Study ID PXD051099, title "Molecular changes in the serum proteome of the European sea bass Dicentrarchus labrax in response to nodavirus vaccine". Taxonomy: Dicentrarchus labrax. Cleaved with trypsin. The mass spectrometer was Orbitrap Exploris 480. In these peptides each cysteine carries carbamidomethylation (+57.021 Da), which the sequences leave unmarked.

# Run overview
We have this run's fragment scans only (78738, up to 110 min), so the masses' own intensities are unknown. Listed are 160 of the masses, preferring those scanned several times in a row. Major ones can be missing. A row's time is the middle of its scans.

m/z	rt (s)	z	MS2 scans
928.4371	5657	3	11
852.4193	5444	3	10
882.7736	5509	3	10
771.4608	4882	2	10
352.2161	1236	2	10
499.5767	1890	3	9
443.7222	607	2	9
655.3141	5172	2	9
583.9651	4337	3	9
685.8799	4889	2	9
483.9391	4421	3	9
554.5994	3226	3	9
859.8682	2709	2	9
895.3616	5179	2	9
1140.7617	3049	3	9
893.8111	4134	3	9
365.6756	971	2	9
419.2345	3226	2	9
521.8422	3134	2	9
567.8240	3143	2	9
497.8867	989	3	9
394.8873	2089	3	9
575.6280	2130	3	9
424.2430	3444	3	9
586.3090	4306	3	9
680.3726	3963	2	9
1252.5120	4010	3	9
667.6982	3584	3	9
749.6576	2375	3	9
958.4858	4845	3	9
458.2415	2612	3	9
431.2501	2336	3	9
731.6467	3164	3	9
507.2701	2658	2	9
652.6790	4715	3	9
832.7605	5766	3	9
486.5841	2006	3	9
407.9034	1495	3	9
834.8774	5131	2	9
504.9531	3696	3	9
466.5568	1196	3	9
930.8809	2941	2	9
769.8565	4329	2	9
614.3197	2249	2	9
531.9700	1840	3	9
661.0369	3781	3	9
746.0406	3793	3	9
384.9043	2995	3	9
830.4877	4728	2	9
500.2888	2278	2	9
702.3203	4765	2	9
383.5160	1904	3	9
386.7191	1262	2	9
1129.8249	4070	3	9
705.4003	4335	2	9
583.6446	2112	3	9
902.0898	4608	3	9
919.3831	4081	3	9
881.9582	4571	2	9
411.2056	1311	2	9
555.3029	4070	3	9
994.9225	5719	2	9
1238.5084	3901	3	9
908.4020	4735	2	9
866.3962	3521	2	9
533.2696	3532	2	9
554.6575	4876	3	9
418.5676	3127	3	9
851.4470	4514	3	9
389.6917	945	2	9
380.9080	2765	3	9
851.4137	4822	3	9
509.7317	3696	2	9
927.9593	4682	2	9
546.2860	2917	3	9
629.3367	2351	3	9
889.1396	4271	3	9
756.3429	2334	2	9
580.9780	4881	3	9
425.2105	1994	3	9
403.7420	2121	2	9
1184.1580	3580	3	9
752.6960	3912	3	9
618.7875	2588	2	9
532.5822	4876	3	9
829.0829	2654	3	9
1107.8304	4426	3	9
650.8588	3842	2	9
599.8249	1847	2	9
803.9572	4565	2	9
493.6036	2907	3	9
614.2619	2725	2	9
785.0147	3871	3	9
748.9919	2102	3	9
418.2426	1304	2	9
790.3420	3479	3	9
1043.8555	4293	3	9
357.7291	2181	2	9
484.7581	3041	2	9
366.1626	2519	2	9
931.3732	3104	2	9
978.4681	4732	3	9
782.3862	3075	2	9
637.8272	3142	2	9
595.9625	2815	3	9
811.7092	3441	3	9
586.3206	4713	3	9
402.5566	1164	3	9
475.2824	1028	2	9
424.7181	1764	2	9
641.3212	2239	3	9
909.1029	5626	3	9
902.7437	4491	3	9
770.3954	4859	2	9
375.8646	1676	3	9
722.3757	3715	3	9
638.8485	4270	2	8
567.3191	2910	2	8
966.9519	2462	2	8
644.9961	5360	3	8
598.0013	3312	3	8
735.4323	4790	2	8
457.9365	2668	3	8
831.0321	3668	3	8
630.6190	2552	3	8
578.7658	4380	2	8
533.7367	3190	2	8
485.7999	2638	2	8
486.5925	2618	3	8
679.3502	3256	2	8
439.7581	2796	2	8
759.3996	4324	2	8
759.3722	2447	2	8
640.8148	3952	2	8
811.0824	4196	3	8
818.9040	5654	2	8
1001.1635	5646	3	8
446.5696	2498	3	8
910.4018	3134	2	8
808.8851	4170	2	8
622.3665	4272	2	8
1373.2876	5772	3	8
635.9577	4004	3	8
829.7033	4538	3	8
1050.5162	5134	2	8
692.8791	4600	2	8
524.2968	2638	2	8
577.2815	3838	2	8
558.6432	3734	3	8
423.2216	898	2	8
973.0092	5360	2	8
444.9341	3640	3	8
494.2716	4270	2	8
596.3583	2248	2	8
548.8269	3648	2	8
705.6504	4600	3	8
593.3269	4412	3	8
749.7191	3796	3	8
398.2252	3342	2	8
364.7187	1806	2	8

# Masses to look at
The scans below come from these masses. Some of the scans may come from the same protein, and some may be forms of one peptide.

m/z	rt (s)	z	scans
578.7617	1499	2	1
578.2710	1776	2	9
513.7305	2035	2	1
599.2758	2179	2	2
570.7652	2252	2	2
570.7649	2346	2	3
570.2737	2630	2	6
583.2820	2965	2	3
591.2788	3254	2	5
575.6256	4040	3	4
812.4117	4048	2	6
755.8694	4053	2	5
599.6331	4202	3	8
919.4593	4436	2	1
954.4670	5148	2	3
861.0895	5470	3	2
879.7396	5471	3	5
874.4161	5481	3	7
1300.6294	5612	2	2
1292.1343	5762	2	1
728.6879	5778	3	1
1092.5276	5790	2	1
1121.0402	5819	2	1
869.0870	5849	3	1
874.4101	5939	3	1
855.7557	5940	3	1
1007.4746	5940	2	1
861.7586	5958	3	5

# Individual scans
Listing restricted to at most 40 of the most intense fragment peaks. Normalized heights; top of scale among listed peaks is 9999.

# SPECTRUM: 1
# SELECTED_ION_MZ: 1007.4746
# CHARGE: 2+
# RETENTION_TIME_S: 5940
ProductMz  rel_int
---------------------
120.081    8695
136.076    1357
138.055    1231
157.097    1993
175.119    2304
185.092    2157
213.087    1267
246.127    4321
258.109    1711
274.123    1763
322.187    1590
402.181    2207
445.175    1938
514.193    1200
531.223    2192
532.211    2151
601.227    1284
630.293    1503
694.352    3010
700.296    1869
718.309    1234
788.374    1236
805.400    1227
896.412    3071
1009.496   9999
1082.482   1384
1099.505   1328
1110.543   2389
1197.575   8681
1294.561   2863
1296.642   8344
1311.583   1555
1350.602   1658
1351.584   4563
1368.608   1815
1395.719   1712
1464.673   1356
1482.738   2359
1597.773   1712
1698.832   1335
Marked peaks: [(120.081, "imm(F)"), (157.097, "a2"), (175.119, "y1"), (185.092, "b2"), (322.187, "y2"), (445.175, "int PMTD"), (514.193, "b5-H2O"), (532.211, "b5"), (601.227, "b6-H2O"), (694.352, "y6"), (700.296, "b7-H2O"), (718.309, "b7"), (896.412, "y8"), (1009.496, "y9"), (1110.543, "y10"), (1197.575, "y11"), (1296.642, "y12"), (1395.719, "y13"), (1482.738, "y14"), (1597.773, "y15"), (1698.832, "y16")]
Rank 1: SPMTDSVVSTISDATAEFR, 99%

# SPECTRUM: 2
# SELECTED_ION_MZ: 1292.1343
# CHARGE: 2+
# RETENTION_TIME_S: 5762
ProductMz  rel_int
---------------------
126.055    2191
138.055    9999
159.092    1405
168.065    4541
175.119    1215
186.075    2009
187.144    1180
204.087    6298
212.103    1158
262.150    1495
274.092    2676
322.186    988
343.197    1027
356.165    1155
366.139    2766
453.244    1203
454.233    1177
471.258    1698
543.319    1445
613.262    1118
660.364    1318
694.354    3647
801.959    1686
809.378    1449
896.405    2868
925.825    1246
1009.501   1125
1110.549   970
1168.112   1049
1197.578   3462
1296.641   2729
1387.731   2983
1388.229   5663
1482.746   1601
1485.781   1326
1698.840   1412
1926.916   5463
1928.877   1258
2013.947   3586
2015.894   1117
Relative to scan 1, the neutral mass is about 569.32 Da heavier. The peaks in common include scan 1's y6, y8, y9, y10, y11, y12, y14 and y16.
Marked peaks: [(175.119, "y1"), (187.144, "a2"), (322.186, "y2"), (343.197, "b3"), (453.244, "b5-H2O"), (454.233, "b5-NH3"), (471.258, "b5"), (694.354, "y6"), (809.378, "y7"), (896.405, "y8"), (1009.501, "y9"), (1110.549, "y10"), (1197.578, "y11"), (1296.641, "y12"), (1482.746, "y14"), (1698.840, "y16"), (1926.916, "y18"), (2013.947, "y19")]
Rank 1: TLQGAVSPMTDSVVSTISDATAEFR, 99%

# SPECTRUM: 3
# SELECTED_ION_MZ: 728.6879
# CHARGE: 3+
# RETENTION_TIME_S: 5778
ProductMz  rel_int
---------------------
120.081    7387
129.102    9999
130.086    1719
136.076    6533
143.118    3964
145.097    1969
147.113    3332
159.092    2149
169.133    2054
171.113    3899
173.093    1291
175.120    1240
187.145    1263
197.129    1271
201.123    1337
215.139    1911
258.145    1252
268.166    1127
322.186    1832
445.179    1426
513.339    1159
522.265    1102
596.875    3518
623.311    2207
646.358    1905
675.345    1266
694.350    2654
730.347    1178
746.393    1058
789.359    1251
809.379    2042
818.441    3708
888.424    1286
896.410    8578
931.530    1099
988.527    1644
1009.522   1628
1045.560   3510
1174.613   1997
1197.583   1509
Compared with scan 1, this peptide measures about 170.11 Da heavier. Recurring here: scan 1's y1, y2, y6, y8 and y11. Shifted by that mass: that scan's b7 to 888.424 (b9 here).
Marked peaks: [(120.081, "imm(F)"), (143.118, "a2"), (171.113, "b2"), (175.120, "y1"), (258.145, "b3"), (322.186, "y2"), (445.179, "int PMTD"), (522.265, "y4"), (623.311, "y5"), (694.350, "y6"), (809.379, "y7"), (888.424, "b9"), (896.410, "y8"), (1197.583, "y11")]
Rank 1: AVSPMTDSVVSTISDATAEFR, 99%

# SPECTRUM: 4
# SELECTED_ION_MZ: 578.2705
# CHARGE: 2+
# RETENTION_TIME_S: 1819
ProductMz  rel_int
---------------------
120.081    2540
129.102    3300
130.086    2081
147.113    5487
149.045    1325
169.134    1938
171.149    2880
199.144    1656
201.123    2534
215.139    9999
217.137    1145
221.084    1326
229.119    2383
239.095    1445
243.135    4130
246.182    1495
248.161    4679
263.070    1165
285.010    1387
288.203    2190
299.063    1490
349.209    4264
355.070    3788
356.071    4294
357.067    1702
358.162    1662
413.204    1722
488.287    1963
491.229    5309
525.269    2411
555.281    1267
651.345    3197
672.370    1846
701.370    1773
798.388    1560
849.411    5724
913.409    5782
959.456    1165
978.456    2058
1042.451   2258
Marked peaks: [(129.102, "y1-H2O"), (130.086, "y1-NH3"), (147.113, "y1"), (215.139, "a2"), (243.135, "b2"), (246.182, "y2"), (358.162, "b3"), (488.287, "y4"), (651.345, "y5"), (798.388, "y6"), (849.411, "y7-CH4SO"), (913.409, "y7"), (978.456, "y8-CH4SO"), (1042.451, "y8")]
Rank 1: LEDM[+15.9949]YNQVK, 99%

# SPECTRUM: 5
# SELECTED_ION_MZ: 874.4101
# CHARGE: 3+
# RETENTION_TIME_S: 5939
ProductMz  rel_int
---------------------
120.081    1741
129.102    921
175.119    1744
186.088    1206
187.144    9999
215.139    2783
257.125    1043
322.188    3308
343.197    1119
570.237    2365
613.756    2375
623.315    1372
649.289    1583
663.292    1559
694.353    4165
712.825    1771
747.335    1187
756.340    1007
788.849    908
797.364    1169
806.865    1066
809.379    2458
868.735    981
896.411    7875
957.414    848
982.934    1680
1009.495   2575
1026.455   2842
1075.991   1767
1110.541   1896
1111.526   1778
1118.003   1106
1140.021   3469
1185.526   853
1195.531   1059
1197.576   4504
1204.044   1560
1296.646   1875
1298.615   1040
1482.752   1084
Compared with scan 2, the neutral mass is about 37.95 Da heavier. The peaks in common include that scan's y6, y7, y8, y9, y10, y11, y12 and y14.
Marked peaks: [(120.081, "imm(F)"), (175.119, "y1"), (186.088, "int QG"), (187.144, "a2"), (215.139, "b2"), (257.125, "int QGA"), (322.188, "y2"), (343.197, "b3"), (623.315, "y5"), (694.353, "y6"), (809.379, "y7"), (868.735, "precursor-NH3+++"), (896.411, "y8"), (982.934, "y18++"), (1009.495, "y9"), (1026.455, "y19++"), (1075.991, "y20++"), (1110.541, "y10"), (1140.021, "y22++"), (1195.531, "y23-NH3++"), (1197.576, "y11"), (1204.044, "y23++"), (1296.646, "y12"), (1482.752, "y14")]
Rank 1: TLQGAVSPMTDSVVSTISDATAEFR with a potassium ion in place of a proton (+37.956 Da) (unlocalised), 90%

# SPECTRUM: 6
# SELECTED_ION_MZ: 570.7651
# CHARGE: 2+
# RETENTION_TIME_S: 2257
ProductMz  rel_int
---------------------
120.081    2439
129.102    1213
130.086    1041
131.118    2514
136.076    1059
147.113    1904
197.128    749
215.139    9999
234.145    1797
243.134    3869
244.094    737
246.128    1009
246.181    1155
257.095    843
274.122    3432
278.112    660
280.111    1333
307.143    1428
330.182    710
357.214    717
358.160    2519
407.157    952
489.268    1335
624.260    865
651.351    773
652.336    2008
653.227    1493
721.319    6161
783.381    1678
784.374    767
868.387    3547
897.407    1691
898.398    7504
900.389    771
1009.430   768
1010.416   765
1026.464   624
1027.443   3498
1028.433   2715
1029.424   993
Against scan 4, the neutral mass is about 15.01 Da lighter. Shared peaks include scan 4's b2, b3, y1 and y2. Shifted by that mass: that scan's y7 to 898.398, y8 to 1027.443.
Marked peaks: [(129.102, "y1-H2O"), (130.086, "y1-NH3"), (136.076, "imm(Y)"), (147.113, "y1"), (215.139, "a2"), (243.134, "b2"), (244.094, "int N[+0.9840]Q"), (246.181, "y2"), (357.214, "y3-NH3"), (358.160, "b3"), (407.157, "int YN[+0.9840]Q"), (489.268, "y4"), (652.336, "y5"), (898.398, "y7"), (1009.430, "y8-H2O"), (1010.416, "y8-NH3"), (1027.443, "y8")]
Rank 1: LEDMYN[+0.9840]QVK, 65%; else LEDMYNQ[+0.9840]VK, 30%
These differ only in where the modification sits.

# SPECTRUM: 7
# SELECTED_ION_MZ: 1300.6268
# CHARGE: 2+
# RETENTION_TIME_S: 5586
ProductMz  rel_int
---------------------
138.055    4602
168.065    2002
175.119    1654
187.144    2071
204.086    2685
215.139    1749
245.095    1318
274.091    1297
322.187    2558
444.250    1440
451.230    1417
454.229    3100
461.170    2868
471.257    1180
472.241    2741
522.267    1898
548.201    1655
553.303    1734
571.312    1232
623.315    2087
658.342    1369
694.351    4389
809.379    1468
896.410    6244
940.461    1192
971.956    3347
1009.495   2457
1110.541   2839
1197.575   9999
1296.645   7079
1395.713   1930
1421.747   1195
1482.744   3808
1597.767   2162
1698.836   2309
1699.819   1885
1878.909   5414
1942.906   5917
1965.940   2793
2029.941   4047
Compared with scan 2, this peptide measures about 16.99 Da heavier. Shared peaks include that scan's y6, y7, y8, y9, y10, y11, y12 and y14.
Marked peaks: [(175.119, "y1"), (187.144, "a2"), (215.139, "b2"), (245.095, "int PM[+15.9949]"), (322.187, "y2"), (451.230, "y3"), (454.229, "b5-H2O"), (461.170, "int PM[+15.9949]TD"), (472.241, "b5"), (522.267, "y4"), (548.201, "int PM[+15.9949]TDS"), (553.303, "b6-H2O"), (571.312, "b6"), (623.315, "y5"), (658.342, "b7"), (694.351, "y6"), (809.379, "y7"), (896.410, "y8"), (971.956, "y18++"), (1009.495, "y9"), (1110.541, "y10"), (1197.575, "y11"), (1296.645, "y12"), (1395.713, "y13"), (1482.744, "y14"), (1597.767, "y15"), (1878.909, "y18-CH4SO"), (1942.906, "y18"), (1965.940, "y19-CH4SO"), (2029.941, "y19")]
Rank 1: TLQ[+0.9840]GAVSPM[+15.9949]TDSVVSTISDATAEFR, 90%; else TLQ[+0.9840]GAVSP[+15.9949]MTDSVVSTISDATAEFR, 5%
These differ only in where the modification sits.

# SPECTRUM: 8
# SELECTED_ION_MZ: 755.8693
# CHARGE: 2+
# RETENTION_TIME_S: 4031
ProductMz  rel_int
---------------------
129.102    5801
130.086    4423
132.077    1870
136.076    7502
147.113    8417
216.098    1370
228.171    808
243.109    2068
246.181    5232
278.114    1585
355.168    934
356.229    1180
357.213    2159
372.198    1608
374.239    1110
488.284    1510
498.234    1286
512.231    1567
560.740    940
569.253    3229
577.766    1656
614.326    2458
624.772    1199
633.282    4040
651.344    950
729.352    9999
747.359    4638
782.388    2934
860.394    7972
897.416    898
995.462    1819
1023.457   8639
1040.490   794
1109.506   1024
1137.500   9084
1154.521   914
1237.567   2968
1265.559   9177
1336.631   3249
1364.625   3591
Relative to scan 4, the neutral mass is about 355.20 Da heavier. The peaks in common include that scan's y1, y2, y4 and y5.
Marked peaks: [(129.102, "y1-H2O"), (130.086, "y1-NH3"), (136.076, "imm(Y)"), (147.113, "y1"), (216.098, "b2"), (228.171, "y2-H2O"), (243.109, "int NQ"), (246.181, "y2"), (278.114, "int YN"), (356.229, "y3-H2O"), (357.213, "y3-NH3"), (372.198, "b3"), (374.239, "y3"), (488.284, "y4"), (512.231, "b8++"), (560.740, "b9-NH3++"), (569.253, "b9++"), (614.326, "b5"), (624.772, "b10-NH3++"), (633.282, "b10++"), (651.344, "y5"), (729.352, "b6"), (747.359, "precursor-NH3++"), (782.388, "y6"), (860.394, "b7"), (897.416, "y7"), (995.462, "a8"), (1023.457, "b8"), (1109.506, "a9"), (1137.500, "b9"), (1237.567, "a10"), (1265.559, "b10"), (1336.631, "a11"), (1364.625, "b11")]
Rank 1: SQRLEDMYNQVK, 99%

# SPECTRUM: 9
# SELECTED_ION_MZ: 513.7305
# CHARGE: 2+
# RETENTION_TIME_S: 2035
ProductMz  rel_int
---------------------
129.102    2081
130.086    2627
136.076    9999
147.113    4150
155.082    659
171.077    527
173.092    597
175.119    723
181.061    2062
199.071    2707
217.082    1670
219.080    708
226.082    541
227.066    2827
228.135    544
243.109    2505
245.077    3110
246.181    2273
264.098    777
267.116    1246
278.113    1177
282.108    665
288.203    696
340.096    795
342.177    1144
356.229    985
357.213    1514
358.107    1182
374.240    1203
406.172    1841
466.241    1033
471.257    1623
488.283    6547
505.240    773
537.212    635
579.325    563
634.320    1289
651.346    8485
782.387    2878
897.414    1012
Against scan 8, this peptide measures about 484.28 Da lighter. The peaks in common include scan 8's y1, y2, y3, y4, y5, y6 and y7. Moved by the same mass: scan 8's b6 to 245.077 (b2 here).
Marked peaks: [(129.102, "y1-H2O"), (130.086, "y1-NH3"), (136.076, "imm(Y)"), (147.113, "y1"), (217.082, "a2"), (227.066, "b2-H2O"), (228.135, "int QV"), (243.109, "int NQ"), (245.077, "b2"), (246.181, "y2"), (278.113, "int YN"), (342.177, "int NQV"), (356.229, "y3-H2O"), (357.213, "y3-NH3"), (358.107, "b3-H2O"), (374.240, "y3"), (406.172, "int YNQ"), (471.257, "y4-NH3"), (488.283, "y4"), (505.240, "int YNQV"), (537.212, "int MYNQ"), (634.320, "y5-NH3"), (651.346, "y5"), (782.387, "y6"), (897.414, "y7")]
Rank 1: EDMYNQVK, 99%

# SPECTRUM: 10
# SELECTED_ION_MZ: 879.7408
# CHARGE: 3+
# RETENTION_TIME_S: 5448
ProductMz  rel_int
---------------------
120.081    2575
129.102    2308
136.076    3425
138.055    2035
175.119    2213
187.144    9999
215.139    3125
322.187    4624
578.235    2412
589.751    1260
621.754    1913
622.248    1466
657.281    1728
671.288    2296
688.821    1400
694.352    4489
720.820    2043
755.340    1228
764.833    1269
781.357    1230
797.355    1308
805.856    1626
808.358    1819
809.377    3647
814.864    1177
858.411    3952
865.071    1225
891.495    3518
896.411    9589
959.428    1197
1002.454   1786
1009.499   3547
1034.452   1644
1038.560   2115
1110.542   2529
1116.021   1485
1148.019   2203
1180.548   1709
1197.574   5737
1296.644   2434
Relative to scan 5, this peptide measures about 15.99 Da heavier. Recurring here: scan 5's y2, y6, y7, y8, y9, y10, y11 and y12. Shifted by that mass, divided by the ion's charge: that scan's y19++ to 1034.452, y22++ to 1148.019.
Marked peaks: [(120.081, "imm(F)"), (175.119, "y1"), (187.144, "a2"), (215.139, "b2"), (322.187, "y2"), (694.352, "y6"), (809.377, "y7"), (858.411, "precursor-CH4SO+++"), (896.411, "y8"), (1002.454, "y19-CH4SO++"), (1009.499, "y9"), (1034.452, "y19++"), (1110.542, "y10"), (1116.021, "y22-CH4SO++"), (1148.019, "y22++"), (1180.548, "y11-NH3"), (1197.574, "y11"), (1296.644, "y12")]
Rank 1: TLQGAVSPM[+15.9949]TDSVVSTISDATAEFR with a potassium ion in place of a proton (+37.956 Da) (unlocalised), 85%

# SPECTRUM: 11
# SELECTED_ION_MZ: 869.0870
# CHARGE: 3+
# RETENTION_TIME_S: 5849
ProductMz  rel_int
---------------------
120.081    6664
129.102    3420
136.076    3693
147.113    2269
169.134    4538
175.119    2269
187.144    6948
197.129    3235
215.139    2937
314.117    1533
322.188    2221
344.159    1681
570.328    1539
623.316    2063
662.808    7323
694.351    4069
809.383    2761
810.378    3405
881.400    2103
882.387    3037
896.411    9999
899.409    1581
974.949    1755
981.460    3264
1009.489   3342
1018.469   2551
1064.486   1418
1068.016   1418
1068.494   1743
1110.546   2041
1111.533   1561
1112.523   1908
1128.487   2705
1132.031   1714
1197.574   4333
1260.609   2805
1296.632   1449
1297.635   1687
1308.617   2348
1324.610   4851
Against scan 2, this peptide measures about 21.99 Da heavier. The peaks in common include scan 2's y2, y6, y7, y8, y9, y10, y11 and y12.
Marked peaks: [(120.081, "imm(F)"), (175.119, "y1"), (187.144, "a2"), (197.129, "b2-H2O"), (215.139, "b2"), (322.188, "y2"), (570.328, "b6"), (623.316, "y5"), (694.351, "y6"), (809.383, "y7"), (810.378, "y15++"), (896.411, "y8"), (974.949, "y18++"), (1009.489, "y9"), (1018.469, "y19++"), (1068.016, "y20++"), (1110.546, "y10"), (1132.031, "y22++"), (1197.574, "y11"), (1296.632, "y12"), (1297.635, "y12 13C")]
Rank 1: TLQGAVSPMTDSVVSTISDATAEFR with a sodium ion in place of a proton (+21.982 Da); the site is not settled, 90%

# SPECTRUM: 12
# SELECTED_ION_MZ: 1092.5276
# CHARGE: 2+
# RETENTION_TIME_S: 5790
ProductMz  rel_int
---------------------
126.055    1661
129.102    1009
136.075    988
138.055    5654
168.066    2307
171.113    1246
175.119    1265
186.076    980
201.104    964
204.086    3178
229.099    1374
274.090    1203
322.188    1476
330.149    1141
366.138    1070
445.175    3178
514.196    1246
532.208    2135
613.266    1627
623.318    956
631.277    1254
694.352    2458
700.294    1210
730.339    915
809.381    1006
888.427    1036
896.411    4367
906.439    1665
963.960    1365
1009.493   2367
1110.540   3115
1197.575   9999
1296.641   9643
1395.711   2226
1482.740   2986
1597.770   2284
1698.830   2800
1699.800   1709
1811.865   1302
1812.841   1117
Same neutral mass as scan 3, at another charge and at about the same time. Shared peaks include that scan's b2, y1, y2, y5, y6, y7, y8 and y11.
Marked peaks: [(171.113, "b2"), (175.119, "y1"), (201.104, "int PM-CO"), (229.099, "int PM"), (322.188, "y2"), (330.149, "int PMT"), (445.175, "int PMTD"), (532.208, "int PMTDS"), (623.318, "y5"), (631.277, "int PMTDSV"), (694.352, "y6"), (809.381, "y7"), (896.411, "y8"), (963.960, "y18++"), (1009.493, "y9"), (1110.540, "y10"), (1197.575, "y11"), (1296.641, "y12"), (1395.711, "y13"), (1482.740, "y14"), (1597.770, "y15"), (1698.830, "y16"), (1811.865, "y17-H2O"), (1812.841, "y17-NH3")]
Rank 1: AVSPMTDSVVSTISDATAEFR, 99%

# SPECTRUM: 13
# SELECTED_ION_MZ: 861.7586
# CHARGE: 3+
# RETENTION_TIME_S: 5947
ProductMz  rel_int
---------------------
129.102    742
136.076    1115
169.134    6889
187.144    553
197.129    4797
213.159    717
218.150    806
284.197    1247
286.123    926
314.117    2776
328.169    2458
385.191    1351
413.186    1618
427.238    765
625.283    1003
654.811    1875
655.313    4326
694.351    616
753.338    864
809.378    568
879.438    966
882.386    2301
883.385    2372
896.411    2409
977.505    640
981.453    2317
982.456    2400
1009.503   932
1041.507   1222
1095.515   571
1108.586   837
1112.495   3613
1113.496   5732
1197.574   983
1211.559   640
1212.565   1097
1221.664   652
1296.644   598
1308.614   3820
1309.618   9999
Same neutral mass as scan 2, at another charge, but 3 min later. Shared peaks include scan 2's y6, y7, y8, y9, y11 and y12.
Marked peaks: [(187.144, "a2"), (197.129, "b2-H2O"), (694.351, "y6"), (809.378, "y7"), (896.411, "y8"), (1009.503, "y9"), (1197.574, "y11"), (1296.644, "y12")]
Rank 1: TLQGAVSPMTDSVVSTISDATAEFR, 90%

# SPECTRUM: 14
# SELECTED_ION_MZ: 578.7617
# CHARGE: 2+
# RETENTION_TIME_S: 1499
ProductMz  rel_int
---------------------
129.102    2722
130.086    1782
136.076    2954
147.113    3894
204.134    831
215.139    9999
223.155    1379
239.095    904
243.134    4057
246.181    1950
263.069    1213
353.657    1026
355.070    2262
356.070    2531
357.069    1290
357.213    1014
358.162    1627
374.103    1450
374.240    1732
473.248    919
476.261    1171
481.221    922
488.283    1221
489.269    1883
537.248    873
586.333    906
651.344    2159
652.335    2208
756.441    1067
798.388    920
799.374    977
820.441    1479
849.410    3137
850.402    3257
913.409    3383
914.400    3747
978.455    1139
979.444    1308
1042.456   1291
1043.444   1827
Against scan 4, the neutral mass is about 0.98 Da heavier. Recurring here: scan 4's b2, b3, y1 and y2. Moved by the same mass: that scan's y4 to 489.269, y5 to 652.335, y6 to 799.374, y7 to 914.400, y8 to 1043.444.
Marked peaks: [(129.102, "y1-H2O"), (130.086, "y1-NH3"), (136.076, "imm(Y)"), (147.113, "y1"), (215.139, "a2"), (243.134, "b2"), (246.181, "y2"), (263.069, "int DM[+15.9949]"), (357.213, "y3-NH3"), (358.162, "b3"), (374.240, "y3"), (489.269, "y4"), (652.335, "y5"), (799.374, "y6"), (850.402, "y7-CH4SO"), (914.400, "y7"), (979.444, "y8-CH4SO"), (1043.444, "y8")]
Rank 1: LEDM[+15.9949]YN[+0.9840]QVK, 95%

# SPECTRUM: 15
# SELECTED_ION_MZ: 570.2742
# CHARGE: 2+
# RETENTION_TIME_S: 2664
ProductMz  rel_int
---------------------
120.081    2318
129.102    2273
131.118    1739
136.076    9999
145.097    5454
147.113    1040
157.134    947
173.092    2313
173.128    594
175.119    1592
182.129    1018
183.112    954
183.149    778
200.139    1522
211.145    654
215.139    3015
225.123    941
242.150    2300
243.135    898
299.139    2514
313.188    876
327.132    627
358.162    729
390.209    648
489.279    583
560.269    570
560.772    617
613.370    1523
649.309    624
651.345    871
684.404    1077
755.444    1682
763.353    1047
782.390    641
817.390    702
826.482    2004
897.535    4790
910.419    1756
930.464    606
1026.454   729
Compared with scan 4, the neutral mass is about 15.99 Da lighter. Recurring here: scan 4's b2, b3, y1 and y5. Moved by the same mass: that scan's y6 to 782.390, y8 to 1026.454.
Marked peaks: [(129.102, "y1-H2O"), (136.076, "imm(Y)"), (147.113, "y1"), (215.139, "a2"), (225.123, "b2-H2O"), (243.135, "b2"), (358.162, "b3"), (651.345, "y5"), (782.390, "y6"), (1026.454, "y8")]
Rank 1: LEDMYNQVK, 99%

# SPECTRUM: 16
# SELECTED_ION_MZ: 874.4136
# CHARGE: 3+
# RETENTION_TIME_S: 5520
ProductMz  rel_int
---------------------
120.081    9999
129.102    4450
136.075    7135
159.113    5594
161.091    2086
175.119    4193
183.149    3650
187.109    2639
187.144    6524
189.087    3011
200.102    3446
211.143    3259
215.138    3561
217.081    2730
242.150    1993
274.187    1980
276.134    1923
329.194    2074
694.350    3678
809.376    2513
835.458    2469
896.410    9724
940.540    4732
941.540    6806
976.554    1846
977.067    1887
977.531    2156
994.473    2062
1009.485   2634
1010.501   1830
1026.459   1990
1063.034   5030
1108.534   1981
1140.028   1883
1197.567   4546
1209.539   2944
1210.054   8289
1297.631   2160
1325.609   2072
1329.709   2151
Marked peaks: [(120.081, "imm(F)"), (175.119, "y1"), (187.144, "a2"), (215.138, "b2"), (694.350, "y6"), (809.376, "y7"), (896.410, "y8"), (1009.485, "y9"), (1026.459, "y19++"), (1140.028, "y22++"), (1197.567, "y11"), (1325.609, "b13")]
Rank 1: TLQGAVSPM[+15.9949]TDSVVSTISDATAEFR, carrying a sodium ion in place of a proton (+21.982 Da) at an undetermined site, 40%

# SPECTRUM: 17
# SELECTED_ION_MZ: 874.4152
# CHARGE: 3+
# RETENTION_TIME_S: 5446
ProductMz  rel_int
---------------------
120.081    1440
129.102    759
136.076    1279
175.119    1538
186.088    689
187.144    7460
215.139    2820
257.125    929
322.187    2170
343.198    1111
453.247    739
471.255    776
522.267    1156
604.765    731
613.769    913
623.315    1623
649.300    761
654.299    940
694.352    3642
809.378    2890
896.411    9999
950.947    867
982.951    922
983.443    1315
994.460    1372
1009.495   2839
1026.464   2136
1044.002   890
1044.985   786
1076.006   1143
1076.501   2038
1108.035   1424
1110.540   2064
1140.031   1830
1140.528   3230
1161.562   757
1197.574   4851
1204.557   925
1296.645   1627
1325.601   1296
Compared with scan 11, this peptide measures about 15.98 Da heavier. Shared peaks include that scan's y5, y6, y7, y8, y9, y10, y11 and y12. Moved by the same mass, divided by the ion's charge: that scan's y18++ to 982.951, y19++ to 1026.464, y20++ to 1076.006, y22++ to 1140.031.
Marked peaks: [(120.081, "imm(F)"), (175.119, "y1"), (186.088, "int QG"), (187.144, "a2"), (215.139, "b2"), (257.125, "int QGA"), (322.187, "y2"), (343.198, "b3"), (453.247, "b5-H2O"), (471.255, "b5"), (522.267, "y4"), (623.315, "y5"), (694.352, "y6"), (809.378, "y7"), (896.411, "y8"), (950.947, "y18-CH4SO++"), (982.951, "y18++"), (994.460, "y19-CH4SO++"), (1009.495, "y9"), (1026.464, "y19++"), (1044.002, "y20-CH4SO++"), (1076.006, "y20++"), (1076.501, "y20++ 13C"), (1108.035, "y22-CH4SO++"), (1110.540, "y10"), (1140.031, "y22++"), (1140.528, "y22++ 13C"), (1197.574, "y11"), (1296.645, "y12"), (1325.601, "b13")]
Rank 1: TLQGAVSPM[+15.9949]TDSVVSTISDATAEFR with a sodium ion in place of a proton (+21.982 Da) (unlocalised), 85%

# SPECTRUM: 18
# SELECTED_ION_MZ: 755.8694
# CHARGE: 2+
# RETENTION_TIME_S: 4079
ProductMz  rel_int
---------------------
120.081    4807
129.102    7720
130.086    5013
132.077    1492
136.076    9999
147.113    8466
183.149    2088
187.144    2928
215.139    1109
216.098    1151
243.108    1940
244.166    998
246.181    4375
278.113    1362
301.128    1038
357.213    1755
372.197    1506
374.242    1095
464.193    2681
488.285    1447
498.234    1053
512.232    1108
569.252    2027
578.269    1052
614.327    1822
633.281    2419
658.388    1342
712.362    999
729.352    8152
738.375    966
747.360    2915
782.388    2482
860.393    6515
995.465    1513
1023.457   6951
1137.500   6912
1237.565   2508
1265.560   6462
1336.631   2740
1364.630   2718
Same precursor as scan 8. Shared peaks include that scan's b10, b10++, b11, y1, y2, y3, y4 and y6.
Marked peaks: [(129.102, "y1-H2O"), (130.086, "y1-NH3"), (136.076, "imm(Y)"), (147.113, "y1"), (216.098, "b2"), (243.108, "int NQ"), (246.181, "y2"), (278.113, "int YN"), (357.213, "y3-NH3"), (372.197, "b3"), (374.242, "y3"), (488.285, "y4"), (512.232, "b8++"), (569.252, "b9++"), (614.327, "b5"), (633.281, "b10++"), (729.352, "b6"), (747.360, "precursor-NH3++"), (782.388, "y6"), (860.393, "b7"), (995.465, "a8"), (1023.457, "b8"), (1137.500, "b9"), (1237.565, "a10"), (1265.560, "b10"), (1336.631, "a11"), (1364.630, "b11")]
Rank 1: SQRLEDMYNQVK, 99%

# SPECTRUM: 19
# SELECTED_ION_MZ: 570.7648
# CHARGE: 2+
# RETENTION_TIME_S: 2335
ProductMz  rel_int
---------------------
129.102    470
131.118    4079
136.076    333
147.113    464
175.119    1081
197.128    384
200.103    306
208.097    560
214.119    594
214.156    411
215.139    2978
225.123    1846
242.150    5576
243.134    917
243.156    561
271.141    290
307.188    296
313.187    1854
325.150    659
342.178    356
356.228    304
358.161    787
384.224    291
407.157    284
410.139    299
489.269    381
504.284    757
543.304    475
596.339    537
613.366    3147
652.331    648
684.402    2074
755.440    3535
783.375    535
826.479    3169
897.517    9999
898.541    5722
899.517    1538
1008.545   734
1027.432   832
Against scan 15, this peptide measures about 0.98 Da heavier. Recurring here: that scan's b2, b3 and y1. Shifted by that mass: scan 15's y5 to 652.331, y6 to 783.375, y8 to 1027.432.
Marked peaks: [(129.102, "y1-H2O"), (136.076, "imm(Y)"), (147.113, "y1"), (215.139, "a2"), (225.123, "b2-H2O"), (243.134, "b2"), (356.228, "y3-H2O"), (358.161, "b3"), (489.269, "y4"), (652.331, "y5"), (783.375, "y6"), (1027.432, "y8")]
Rank 1: LEDMYN[+0.9840]QVK, 80%; else LEDMYNQ[+0.9840]VK, 10%
These differ only in where the modification sits.

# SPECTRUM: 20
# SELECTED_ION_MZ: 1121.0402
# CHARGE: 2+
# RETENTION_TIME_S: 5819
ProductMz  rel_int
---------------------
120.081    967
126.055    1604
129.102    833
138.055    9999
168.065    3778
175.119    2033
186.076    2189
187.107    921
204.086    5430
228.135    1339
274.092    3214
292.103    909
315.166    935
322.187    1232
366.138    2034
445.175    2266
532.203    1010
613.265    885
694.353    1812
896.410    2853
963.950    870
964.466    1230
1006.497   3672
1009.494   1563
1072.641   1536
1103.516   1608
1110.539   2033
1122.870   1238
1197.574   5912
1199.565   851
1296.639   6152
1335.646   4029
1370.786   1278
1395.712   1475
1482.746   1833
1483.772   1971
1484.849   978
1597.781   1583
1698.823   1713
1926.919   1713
Compared with scan 3, this peptide measures about 57.02 Da heavier. The peaks in common include scan 3's y1, y2, y6, y8 and y11. Moved by the same mass: that scan's b2 to 228.135 (b3 here), b3 to 315.166 (b4 here).
Marked peaks: [(120.081, "imm(F)"), (175.119, "y1"), (187.107, "int VS"), (228.135, "b3"), (315.166, "b4"), (322.187, "y2"), (445.175, "int PMTD"), (532.203, "int PMTDS"), (694.353, "y6"), (896.410, "y8"), (963.950, "y18++"), (1009.494, "y9"), (1110.539, "y10"), (1197.574, "y11"), (1296.639, "y12"), (1395.712, "y13"), (1482.746, "y14"), (1597.781, "y15"), (1698.823, "y16"), (1926.919, "y18")]
Rank 1: GAVSPMTDSVVSTISDATAEFR, 99%

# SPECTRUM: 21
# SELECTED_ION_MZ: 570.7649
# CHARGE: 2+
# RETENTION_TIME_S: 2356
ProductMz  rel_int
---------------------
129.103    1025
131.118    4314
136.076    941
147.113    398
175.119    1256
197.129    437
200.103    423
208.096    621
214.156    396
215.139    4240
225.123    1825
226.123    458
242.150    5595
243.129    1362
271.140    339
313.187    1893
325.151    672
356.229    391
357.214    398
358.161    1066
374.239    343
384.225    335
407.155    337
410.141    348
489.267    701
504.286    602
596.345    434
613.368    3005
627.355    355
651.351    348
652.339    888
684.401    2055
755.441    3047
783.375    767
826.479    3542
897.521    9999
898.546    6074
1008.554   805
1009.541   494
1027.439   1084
Compared with scan 15, this peptide measures about 0.98 Da heavier. The peaks in common include that scan's b2, b3 and y1. Shifted by that mass: scan 15's y5 to 652.339, y6 to 783.375, y8 to 1027.439.
Marked peaks: [(129.103, "y1-H2O"), (136.076, "imm(Y)"), (147.113, "y1"), (215.139, "a2"), (225.123, "b2-H2O"), (243.129, "b2"), (356.229, "y3-H2O"), (357.214, "y3-NH3"), (358.161, "b3"), (374.239, "y3"), (407.155, "int YN[+0.9840]Q"), (410.141, "int DMY"), (489.267, "y4"), (652.339, "y5"), (783.375, "y6"), (1027.439, "y8")]
Rank 1: LEDMYN[+0.9840]QVK, 99%

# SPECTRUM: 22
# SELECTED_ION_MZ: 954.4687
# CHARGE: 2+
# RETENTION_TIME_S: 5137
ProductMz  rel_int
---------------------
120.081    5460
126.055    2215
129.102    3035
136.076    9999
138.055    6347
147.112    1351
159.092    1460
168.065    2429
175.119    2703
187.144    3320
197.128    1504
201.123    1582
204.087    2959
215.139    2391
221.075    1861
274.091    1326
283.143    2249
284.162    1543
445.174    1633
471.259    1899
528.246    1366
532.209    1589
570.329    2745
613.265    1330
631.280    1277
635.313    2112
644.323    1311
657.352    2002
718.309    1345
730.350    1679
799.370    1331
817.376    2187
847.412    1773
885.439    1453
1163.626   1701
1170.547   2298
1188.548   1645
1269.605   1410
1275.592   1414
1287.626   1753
Marked peaks: [(187.144, "a2"), (197.128, "b2-H2O"), (215.139, "b2"), (221.075, "y2"), (284.162, "int VSP"), (445.174, "int PMTD"), (471.259, "b5"), (532.209, "int PMTDS"), (570.329, "b6"), (657.352, "b7"), (885.439, "b9"), (1170.547, "b12-H2O"), (1188.548, "b12"), (1269.605, "b13-H2O"), (1287.626, "b13")]
Rank 1: TLQGAVSPMTDSVVSTISD, 90%

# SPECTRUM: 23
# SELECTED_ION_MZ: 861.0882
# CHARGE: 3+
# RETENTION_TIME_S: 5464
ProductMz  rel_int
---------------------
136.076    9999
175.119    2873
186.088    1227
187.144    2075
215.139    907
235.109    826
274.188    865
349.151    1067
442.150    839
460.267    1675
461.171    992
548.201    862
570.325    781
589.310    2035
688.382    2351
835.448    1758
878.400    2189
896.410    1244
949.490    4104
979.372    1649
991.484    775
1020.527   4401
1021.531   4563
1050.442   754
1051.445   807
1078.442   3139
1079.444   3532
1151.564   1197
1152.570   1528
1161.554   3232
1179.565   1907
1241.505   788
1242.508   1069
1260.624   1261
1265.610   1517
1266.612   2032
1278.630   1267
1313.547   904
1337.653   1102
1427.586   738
Marked peaks: [(175.119, "y1"), (187.144, "a2"), (215.139, "b2"), (461.171, "int PM[+15.9949]TD"), (548.201, "int PM[+15.9949]TDS"), (570.325, "b6"), (878.400, "y8"), (991.484, "y9"), (1161.554, "y11-H2O"), (1179.565, "y11"), (1260.624, "y12-H2O"), (1278.630, "y12")]
Rank 1: TLQGAVSPM[+15.9949]TDSVVSTISDAT[-18.0106]AEFR, 10%; else TLQGAVSPM[+15.9949]TDSVVSTIS[-18.0106]DATAEFR, 10%; else TLQGAVSPM[+15.9949]TDSVVSTISD[-18.0106]ATAEFR, 10%; else TLQGAVSPM[+15.9949]TDSVVSTISDATAE[-18.0106]FR, 5%
These differ only in where the modification sits.

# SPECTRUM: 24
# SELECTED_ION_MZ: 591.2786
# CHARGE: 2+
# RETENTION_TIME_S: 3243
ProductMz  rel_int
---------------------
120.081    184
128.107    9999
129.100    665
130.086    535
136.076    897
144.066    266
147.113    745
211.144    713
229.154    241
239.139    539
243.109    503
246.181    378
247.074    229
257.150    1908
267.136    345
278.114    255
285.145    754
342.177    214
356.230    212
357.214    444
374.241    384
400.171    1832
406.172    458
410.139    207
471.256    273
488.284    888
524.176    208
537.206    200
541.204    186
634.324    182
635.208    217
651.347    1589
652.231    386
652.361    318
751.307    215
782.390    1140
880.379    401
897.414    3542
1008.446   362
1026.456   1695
Against scan 15, this peptide measures about 42.01 Da heavier. Shared peaks include that scan's y1, y5, y6 and y8. Shifted by that mass: that scan's b2 to 285.145, b3 to 400.171.
Marked peaks: [(128.107, "a1"), (130.086, "y1-NH3"), (136.076, "imm(Y)"), (147.113, "y1"), (229.154, "y2-NH3"), (243.109, "int NQ"), (246.181, "y2"), (247.074, "int DM"), (257.150, "a2"), (267.136, "b2-H2O"), (278.114, "int YN"), (285.145, "b2"), (342.177, "int NQV"), (356.230, "y3-H2O"), (357.214, "y3-NH3"), (374.241, "y3"), (400.171, "b3"), (406.172, "int YNQ"), (410.139, "int DMY"), (471.256, "y4-NH3"), (488.284, "y4"), (634.324, "y5-NH3"), (651.347, "y5"), (782.390, "y6"), (880.379, "y7-NH3"), (897.414, "y7"), (1008.446, "y8-H2O"), (1026.456, "y8")]
Rank 1: [+42.0106]-LEDMYNQVK, 85%

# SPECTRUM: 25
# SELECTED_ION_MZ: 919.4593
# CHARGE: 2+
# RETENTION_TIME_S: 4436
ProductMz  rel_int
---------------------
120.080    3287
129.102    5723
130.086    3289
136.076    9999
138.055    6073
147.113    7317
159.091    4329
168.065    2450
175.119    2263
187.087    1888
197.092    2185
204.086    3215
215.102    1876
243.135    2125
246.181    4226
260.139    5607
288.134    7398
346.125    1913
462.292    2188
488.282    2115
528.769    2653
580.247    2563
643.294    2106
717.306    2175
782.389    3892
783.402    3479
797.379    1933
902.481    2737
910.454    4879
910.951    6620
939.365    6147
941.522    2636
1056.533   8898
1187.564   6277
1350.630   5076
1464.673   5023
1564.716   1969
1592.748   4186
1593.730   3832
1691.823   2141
Against scan 24, the neutral mass is about 656.36 Da heavier. Recurring here: scan 24's y1, y2, y4 and y6. Moved by the same mass: scan 24's b2 to 941.522 (b8 here), b3 to 1056.533 (b9 here).
Marked peaks: [(129.102, "y1-H2O"), (130.086, "y1-NH3"), (136.076, "imm(Y)"), (147.113, "y1"), (197.092, "b2-H2O"), (215.102, "b2"), (243.135, "int LE"), (246.181, "y2"), (488.282, "y4"), (528.769, "b9++"), (782.389, "y6"), (910.454, "precursor-H2O++"), (910.951, "precursor-NH3++"), (941.522, "b8"), (1056.533, "b9"), (1187.564, "b10"), (1350.630, "b11"), (1464.673, "b12"), (1592.748, "b13"), (1691.823, "b14")]
Rank 1: [+42.0106]-ATLSQRLEDMYNQVK, 65%

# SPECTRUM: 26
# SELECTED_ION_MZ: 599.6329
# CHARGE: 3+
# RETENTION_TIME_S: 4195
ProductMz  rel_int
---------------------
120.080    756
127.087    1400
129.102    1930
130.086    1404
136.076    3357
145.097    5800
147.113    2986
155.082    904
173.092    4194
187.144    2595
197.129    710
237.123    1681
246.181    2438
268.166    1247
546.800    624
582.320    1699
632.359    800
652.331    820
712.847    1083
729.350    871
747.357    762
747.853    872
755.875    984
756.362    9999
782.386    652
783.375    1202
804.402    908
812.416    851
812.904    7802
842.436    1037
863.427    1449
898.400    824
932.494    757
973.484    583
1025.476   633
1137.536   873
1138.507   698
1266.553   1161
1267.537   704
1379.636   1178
Marked peaks: [(129.102, "y1-H2O"), (130.086, "y1-NH3"), (136.076, "imm(Y)"), (145.097, "a2"), (147.113, "y1"), (155.082, "b2-H2O"), (173.092, "b2"), (246.181, "y2"), (268.166, "b3-H2O"), (652.331, "y5"), (712.847, "y11++"), (747.357, "y12-H2O++"), (747.853, "y12-NH3++"), (756.362, "y12++"), (783.375, "y6"), (812.904, "y13++"), (863.427, "y14++"), (898.400, "y7")]
Rank 1: ATLSQRLEDMYNQ[+0.9840]VK, 45%; else ATLSQRLEDMYN[+0.9840]QVK, 45%
These differ only in where the modification sits.

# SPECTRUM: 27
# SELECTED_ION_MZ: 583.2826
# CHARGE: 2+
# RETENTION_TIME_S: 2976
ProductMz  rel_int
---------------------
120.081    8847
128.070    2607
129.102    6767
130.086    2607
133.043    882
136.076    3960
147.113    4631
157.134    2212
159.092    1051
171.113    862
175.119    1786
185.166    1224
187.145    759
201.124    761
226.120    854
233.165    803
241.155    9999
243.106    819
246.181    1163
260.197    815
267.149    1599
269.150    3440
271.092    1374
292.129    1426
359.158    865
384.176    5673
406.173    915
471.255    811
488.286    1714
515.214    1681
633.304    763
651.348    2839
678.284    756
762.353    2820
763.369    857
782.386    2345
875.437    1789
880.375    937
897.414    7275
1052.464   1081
Against scan 15, the neutral mass is about 26.02 Da heavier. Recurring here: that scan's y1, y5 and y6. Moved by the same mass: that scan's b2 to 269.150, b3 to 384.176.
Marked peaks: [(129.102, "y1-H2O"), (130.086, "y1-NH3"), (136.076, "imm(Y)"), (147.113, "y1"), (241.155, "a2"), (246.181, "y2"), (269.150, "b2"), (384.176, "b3"), (406.173, "int YNQ"), (471.255, "y4-NH3"), (488.286, "y4"), (515.214, "b4"), (651.348, "y5"), (678.284, "b5"), (782.386, "y6"), (897.414, "y7")]
Rank 1: [+26.0157]-LEDMYNQVK, 85%

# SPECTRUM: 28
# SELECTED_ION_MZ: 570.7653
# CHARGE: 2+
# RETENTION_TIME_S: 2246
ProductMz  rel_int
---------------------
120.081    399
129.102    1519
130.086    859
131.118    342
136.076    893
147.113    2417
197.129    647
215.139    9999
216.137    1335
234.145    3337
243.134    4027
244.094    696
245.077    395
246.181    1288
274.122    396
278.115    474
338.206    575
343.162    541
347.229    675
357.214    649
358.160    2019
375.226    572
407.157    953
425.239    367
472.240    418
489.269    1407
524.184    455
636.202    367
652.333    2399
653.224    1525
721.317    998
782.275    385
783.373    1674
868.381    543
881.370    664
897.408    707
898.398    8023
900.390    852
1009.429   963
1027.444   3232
Same precursor as scan 21, but 2 min earlier. A modification may sit on another residue here, which would move the fragments between the two sites. Recurring here: that scan's b2, b3, y1, y4, y5, y6 and y8.
Marked peaks: [(129.102, "y1-H2O"), (130.086, "y1-NH3"), (136.076, "imm(Y)"), (147.113, "y1"), (215.139, "a2"), (243.134, "b2"), (244.094, "int NQ[+0.9840]"), (245.077, "int ED"), (246.181, "y2"), (278.115, "int YN"), (343.162, "int NQ[+0.9840]V"), (357.214, "y3-H2O"), (358.160, "b3"), (375.226, "y3"), (407.157, "int YNQ[+0.9840]"), (472.240, "y4-NH3"), (489.269, "y4"), (524.184, "int DMYN"), (652.333, "y5"), (783.373, "y6"), (881.370, "y7-NH3"), (898.398, "y7"), (1009.429, "y8-H2O"), (1027.444, "y8")]
Rank 1: LEDMYNQ[+0.9840]VK, 95%

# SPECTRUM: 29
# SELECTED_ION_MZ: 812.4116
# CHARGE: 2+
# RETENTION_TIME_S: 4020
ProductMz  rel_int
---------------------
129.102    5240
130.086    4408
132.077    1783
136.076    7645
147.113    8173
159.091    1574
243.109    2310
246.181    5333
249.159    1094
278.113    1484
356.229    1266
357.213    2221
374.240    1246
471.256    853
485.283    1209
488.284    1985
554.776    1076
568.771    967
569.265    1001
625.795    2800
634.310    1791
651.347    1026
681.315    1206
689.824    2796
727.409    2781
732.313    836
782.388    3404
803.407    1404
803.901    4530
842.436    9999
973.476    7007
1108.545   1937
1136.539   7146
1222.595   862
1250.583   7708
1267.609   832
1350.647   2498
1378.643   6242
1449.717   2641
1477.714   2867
Compared with scan 18, this peptide measures about 113.08 Da heavier. The peaks in common include scan 18's y1, y2, y3, y4 and y6. Moved by the same mass: that scan's b3 to 485.283 (b4 here), b5 to 727.409 (b6 here), b6 to 842.436 (b7 here), b7 to 973.476 (b8 here), b8 to 1136.539 (b9 here).
Marked peaks: [(129.102, "y1-H2O"), (130.086, "y1-NH3"), (136.076, "imm(Y)"), (147.113, "y1"), (243.109, "int NQ"), (246.181, "y2"), (278.113, "int YN"), (356.229, "y3-H2O"), (357.213, "y3-NH3"), (374.240, "y3"), (471.256, "y4-NH3"), (485.283, "b4"), (488.284, "y4"), (568.771, "b9++"), (625.795, "b10++"), (651.347, "y5"), (681.315, "b11-NH3++"), (689.824, "b11++"), (727.409, "b6"), (782.388, "y6"), (803.407, "precursor-H2O++"), (803.901, "precursor-NH3++"), (842.436, "b7"), (973.476, "b8"), (1108.545, "a9"), (1136.539, "b9"), (1222.595, "a10"), (1250.583, "b10"), (1350.647, "a11"), (1378.643, "b11"), (1449.717, "a12"), (1477.714, "b12")]
Rank 1: LSQRLEDMYNQVK, 99%

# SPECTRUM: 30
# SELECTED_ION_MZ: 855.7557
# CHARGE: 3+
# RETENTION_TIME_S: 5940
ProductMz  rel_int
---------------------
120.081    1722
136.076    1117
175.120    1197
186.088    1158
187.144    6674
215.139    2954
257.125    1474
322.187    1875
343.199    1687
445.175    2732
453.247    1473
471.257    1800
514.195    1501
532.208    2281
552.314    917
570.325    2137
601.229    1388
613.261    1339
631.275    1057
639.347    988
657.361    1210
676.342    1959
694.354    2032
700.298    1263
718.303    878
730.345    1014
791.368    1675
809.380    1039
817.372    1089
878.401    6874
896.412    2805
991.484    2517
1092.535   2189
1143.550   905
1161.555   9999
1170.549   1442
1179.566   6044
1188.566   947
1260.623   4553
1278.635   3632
Marked peaks: nothing assigned
Rank 1: no confident match

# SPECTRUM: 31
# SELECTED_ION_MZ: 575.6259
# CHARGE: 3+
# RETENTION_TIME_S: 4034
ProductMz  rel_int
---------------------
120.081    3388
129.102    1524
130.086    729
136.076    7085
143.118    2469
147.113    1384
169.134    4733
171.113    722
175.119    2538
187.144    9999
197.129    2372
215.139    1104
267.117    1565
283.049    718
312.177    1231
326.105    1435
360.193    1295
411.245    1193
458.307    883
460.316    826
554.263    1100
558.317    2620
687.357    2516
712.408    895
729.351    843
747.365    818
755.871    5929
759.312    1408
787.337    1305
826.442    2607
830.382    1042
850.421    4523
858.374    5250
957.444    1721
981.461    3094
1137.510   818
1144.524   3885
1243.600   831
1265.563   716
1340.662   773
Marked peaks: [(129.102, "y1-H2O"), (130.086, "y1-NH3"), (136.076, "imm(Y)"), (147.113, "y1"), (187.144, "a2"), (197.129, "b2-H2O"), (215.139, "b2"), (747.365, "y12-NH3++"), (755.871, "y12++")]
Rank 1: TLSQRLEDMYNQVK, 60%

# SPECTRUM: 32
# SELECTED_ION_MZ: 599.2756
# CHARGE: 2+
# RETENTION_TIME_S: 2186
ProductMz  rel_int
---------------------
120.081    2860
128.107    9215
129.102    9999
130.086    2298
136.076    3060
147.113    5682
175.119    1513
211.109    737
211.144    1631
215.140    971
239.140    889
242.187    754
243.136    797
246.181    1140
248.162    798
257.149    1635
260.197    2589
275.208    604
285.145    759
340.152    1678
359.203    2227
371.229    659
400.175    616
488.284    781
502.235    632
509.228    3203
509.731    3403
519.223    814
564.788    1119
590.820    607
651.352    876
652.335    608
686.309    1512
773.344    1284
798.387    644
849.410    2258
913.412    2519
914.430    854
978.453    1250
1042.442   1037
Against scan 24, the neutral mass is about 15.99 Da heavier. The peaks in common include that scan's b2, b3, y1, y2, y4 and y5. Moved by the same mass: scan 24's y6 to 798.387, y7 to 913.412, y8 to 1042.442.
Marked peaks: [(128.107, "a1"), (129.102, "y1-H2O"), (130.086, "y1-NH3"), (136.076, "imm(Y)"), (147.113, "y1"), (246.181, "y2"), (257.149, "a2"), (285.145, "b2"), (400.175, "b3"), (488.284, "y4"), (651.352, "y5"), (798.387, "y6"), (849.410, "y7-CH4SO"), (913.412, "y7"), (978.453, "y8-CH4SO"), (1042.442, "y8")]
Rank 1: [+42.0106]-LEDM[+15.9949]YNQVK, 85%

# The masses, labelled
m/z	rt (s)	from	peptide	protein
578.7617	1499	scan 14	LEDM[+15.9949]YN[+0.9840]QVK	Apolipoprotein A-I (A0A8P4GDQ8)
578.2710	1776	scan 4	LEDM[+15.9949]YNQVK	Apolipoprotein A-I (A0A8P4GDQ8)
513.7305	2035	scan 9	EDMYNQVK	Apolipoprotein A-I (A0A8P4GDQ8)
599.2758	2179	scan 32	[+42.0106]-LEDM[+15.9949]YNQVK	Apolipoprotein A-I (A0A8P4GDQ8)
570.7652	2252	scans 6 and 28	LEDMYNQ[+0.9840]VK	Apolipoprotein A-I (A0A8P4GDQ8)
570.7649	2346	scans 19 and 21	LEDMYN[+0.9840]QVK	Apolipoprotein A-I (A0A8P4GDQ8)
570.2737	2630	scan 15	LEDMYNQVK	Apolipoprotein A-I (A0A8P4GDQ8)
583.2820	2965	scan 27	[+26.0157]-LEDMYNQVK	Apolipoprotein A-I (A0A8P4GDQ8)
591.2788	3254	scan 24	[+42.0106]-LEDMYNQVK	Apolipoprotein A-I (A0A8P4GDQ8)
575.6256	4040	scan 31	TLSQRLEDMYNQVK (uncertain)	Apolipoprotein A-I (A0A8P4GDQ8), if the peptide is right
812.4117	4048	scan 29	LSQRLEDMYNQVK	Apolipoprotein A-I (A0A8P4GDQ8)
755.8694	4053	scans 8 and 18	SQRLEDMYNQVK	Apolipoprotein A-I (A0A8P4GDQ8)
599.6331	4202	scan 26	ATLSQRLEDMYNQ[+0.9840]VK (site uncertain)	Apolipoprotein A-I (A0A8P4GDQ8)
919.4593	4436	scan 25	[+42.0106]-ATLSQRLEDMYNQVK (uncertain)	Apolipoprotein A-I (A0A8P4GDQ8), if the peptide is right
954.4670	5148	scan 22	TLQGAVSPMTDSVVSTISD	Apolipoprotein A-I (A0A8P4GDQ8)
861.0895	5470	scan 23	TLQGAVSPM[+15.9949]TDSVVSTISDAT[-18.0106]AEFR (only a guess)	Apolipoprotein A-I (A0A8P4GDQ8), if the peptide is right
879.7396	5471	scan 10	TLQGAVSPM[+15.9949]TDSVVSTISDATAEFR plus a potassium ion in place of a proton (+37.956 Da), site not determined	Apolipoprotein A-I (A0A8P4GDQ8)
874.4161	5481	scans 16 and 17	TLQGAVSPM[+15.9949]TDSVVSTISDATAEFR, carrying a sodium ion in place of a proton (+21.982 Da) at an undetermined site	Apolipoprotein A-I (A0A8P4GDQ8)
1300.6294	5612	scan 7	TLQ[+0.9840]GAVSPM[+15.9949]TDSVVSTISDATAEFR (site uncertain)	Apolipoprotein A-I (A0A8P4GDQ8)
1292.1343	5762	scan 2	TLQGAVSPMTDSVVSTISDATAEFR	Apolipoprotein A-I (A0A8P4GDQ8)
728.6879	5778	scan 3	AVSPMTDSVVSTISDATAEFR	Apolipoprotein A-I (A0A8P4GDQ8)
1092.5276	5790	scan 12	AVSPMTDSVVSTISDATAEFR	Apolipoprotein A-I (A0A8P4GDQ8)
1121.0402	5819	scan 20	GAVSPMTDSVVSTISDATAEFR	Apolipoprotein A-I (A0A8P4GDQ8)
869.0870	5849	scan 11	TLQGAVSPMTDSVVSTISDATAEFR with a sodium ion in place of a proton (+21.982 Da); the site is not settled	Apolipoprotein A-I (A0A8P4GDQ8)
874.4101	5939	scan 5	TLQGAVSPMTDSVVSTISDATAEFR plus a potassium ion in place of a proton (+37.956 Da), site not determined	Apolipoprotein A-I (A0A8P4GDQ8)
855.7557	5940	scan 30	no label	-
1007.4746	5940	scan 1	SPMTDSVVSTISDATAEFR	Apolipoprotein A-I (A0A8P4GDQ8)
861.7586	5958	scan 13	TLQGAVSPMTDSVVSTISDATAEFR	Apolipoprotein A-I (A0A8P4GDQ8)

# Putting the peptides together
- Scans 1, 2, 3, 4, 5, 6, 7, 8, 9, 10, 11, 12, 13, 14, 15, 17, 18, 19, 20, 21, 22, 24, 26, 27, 28, 29 and 32: 10 peptides of Apolipoprotein A-I (LOC127362115, A0A8P4GDQ8). These scans cover residues 64-103 of its 263 residues. Scans 16, 23, 25 and 31 may belong here too.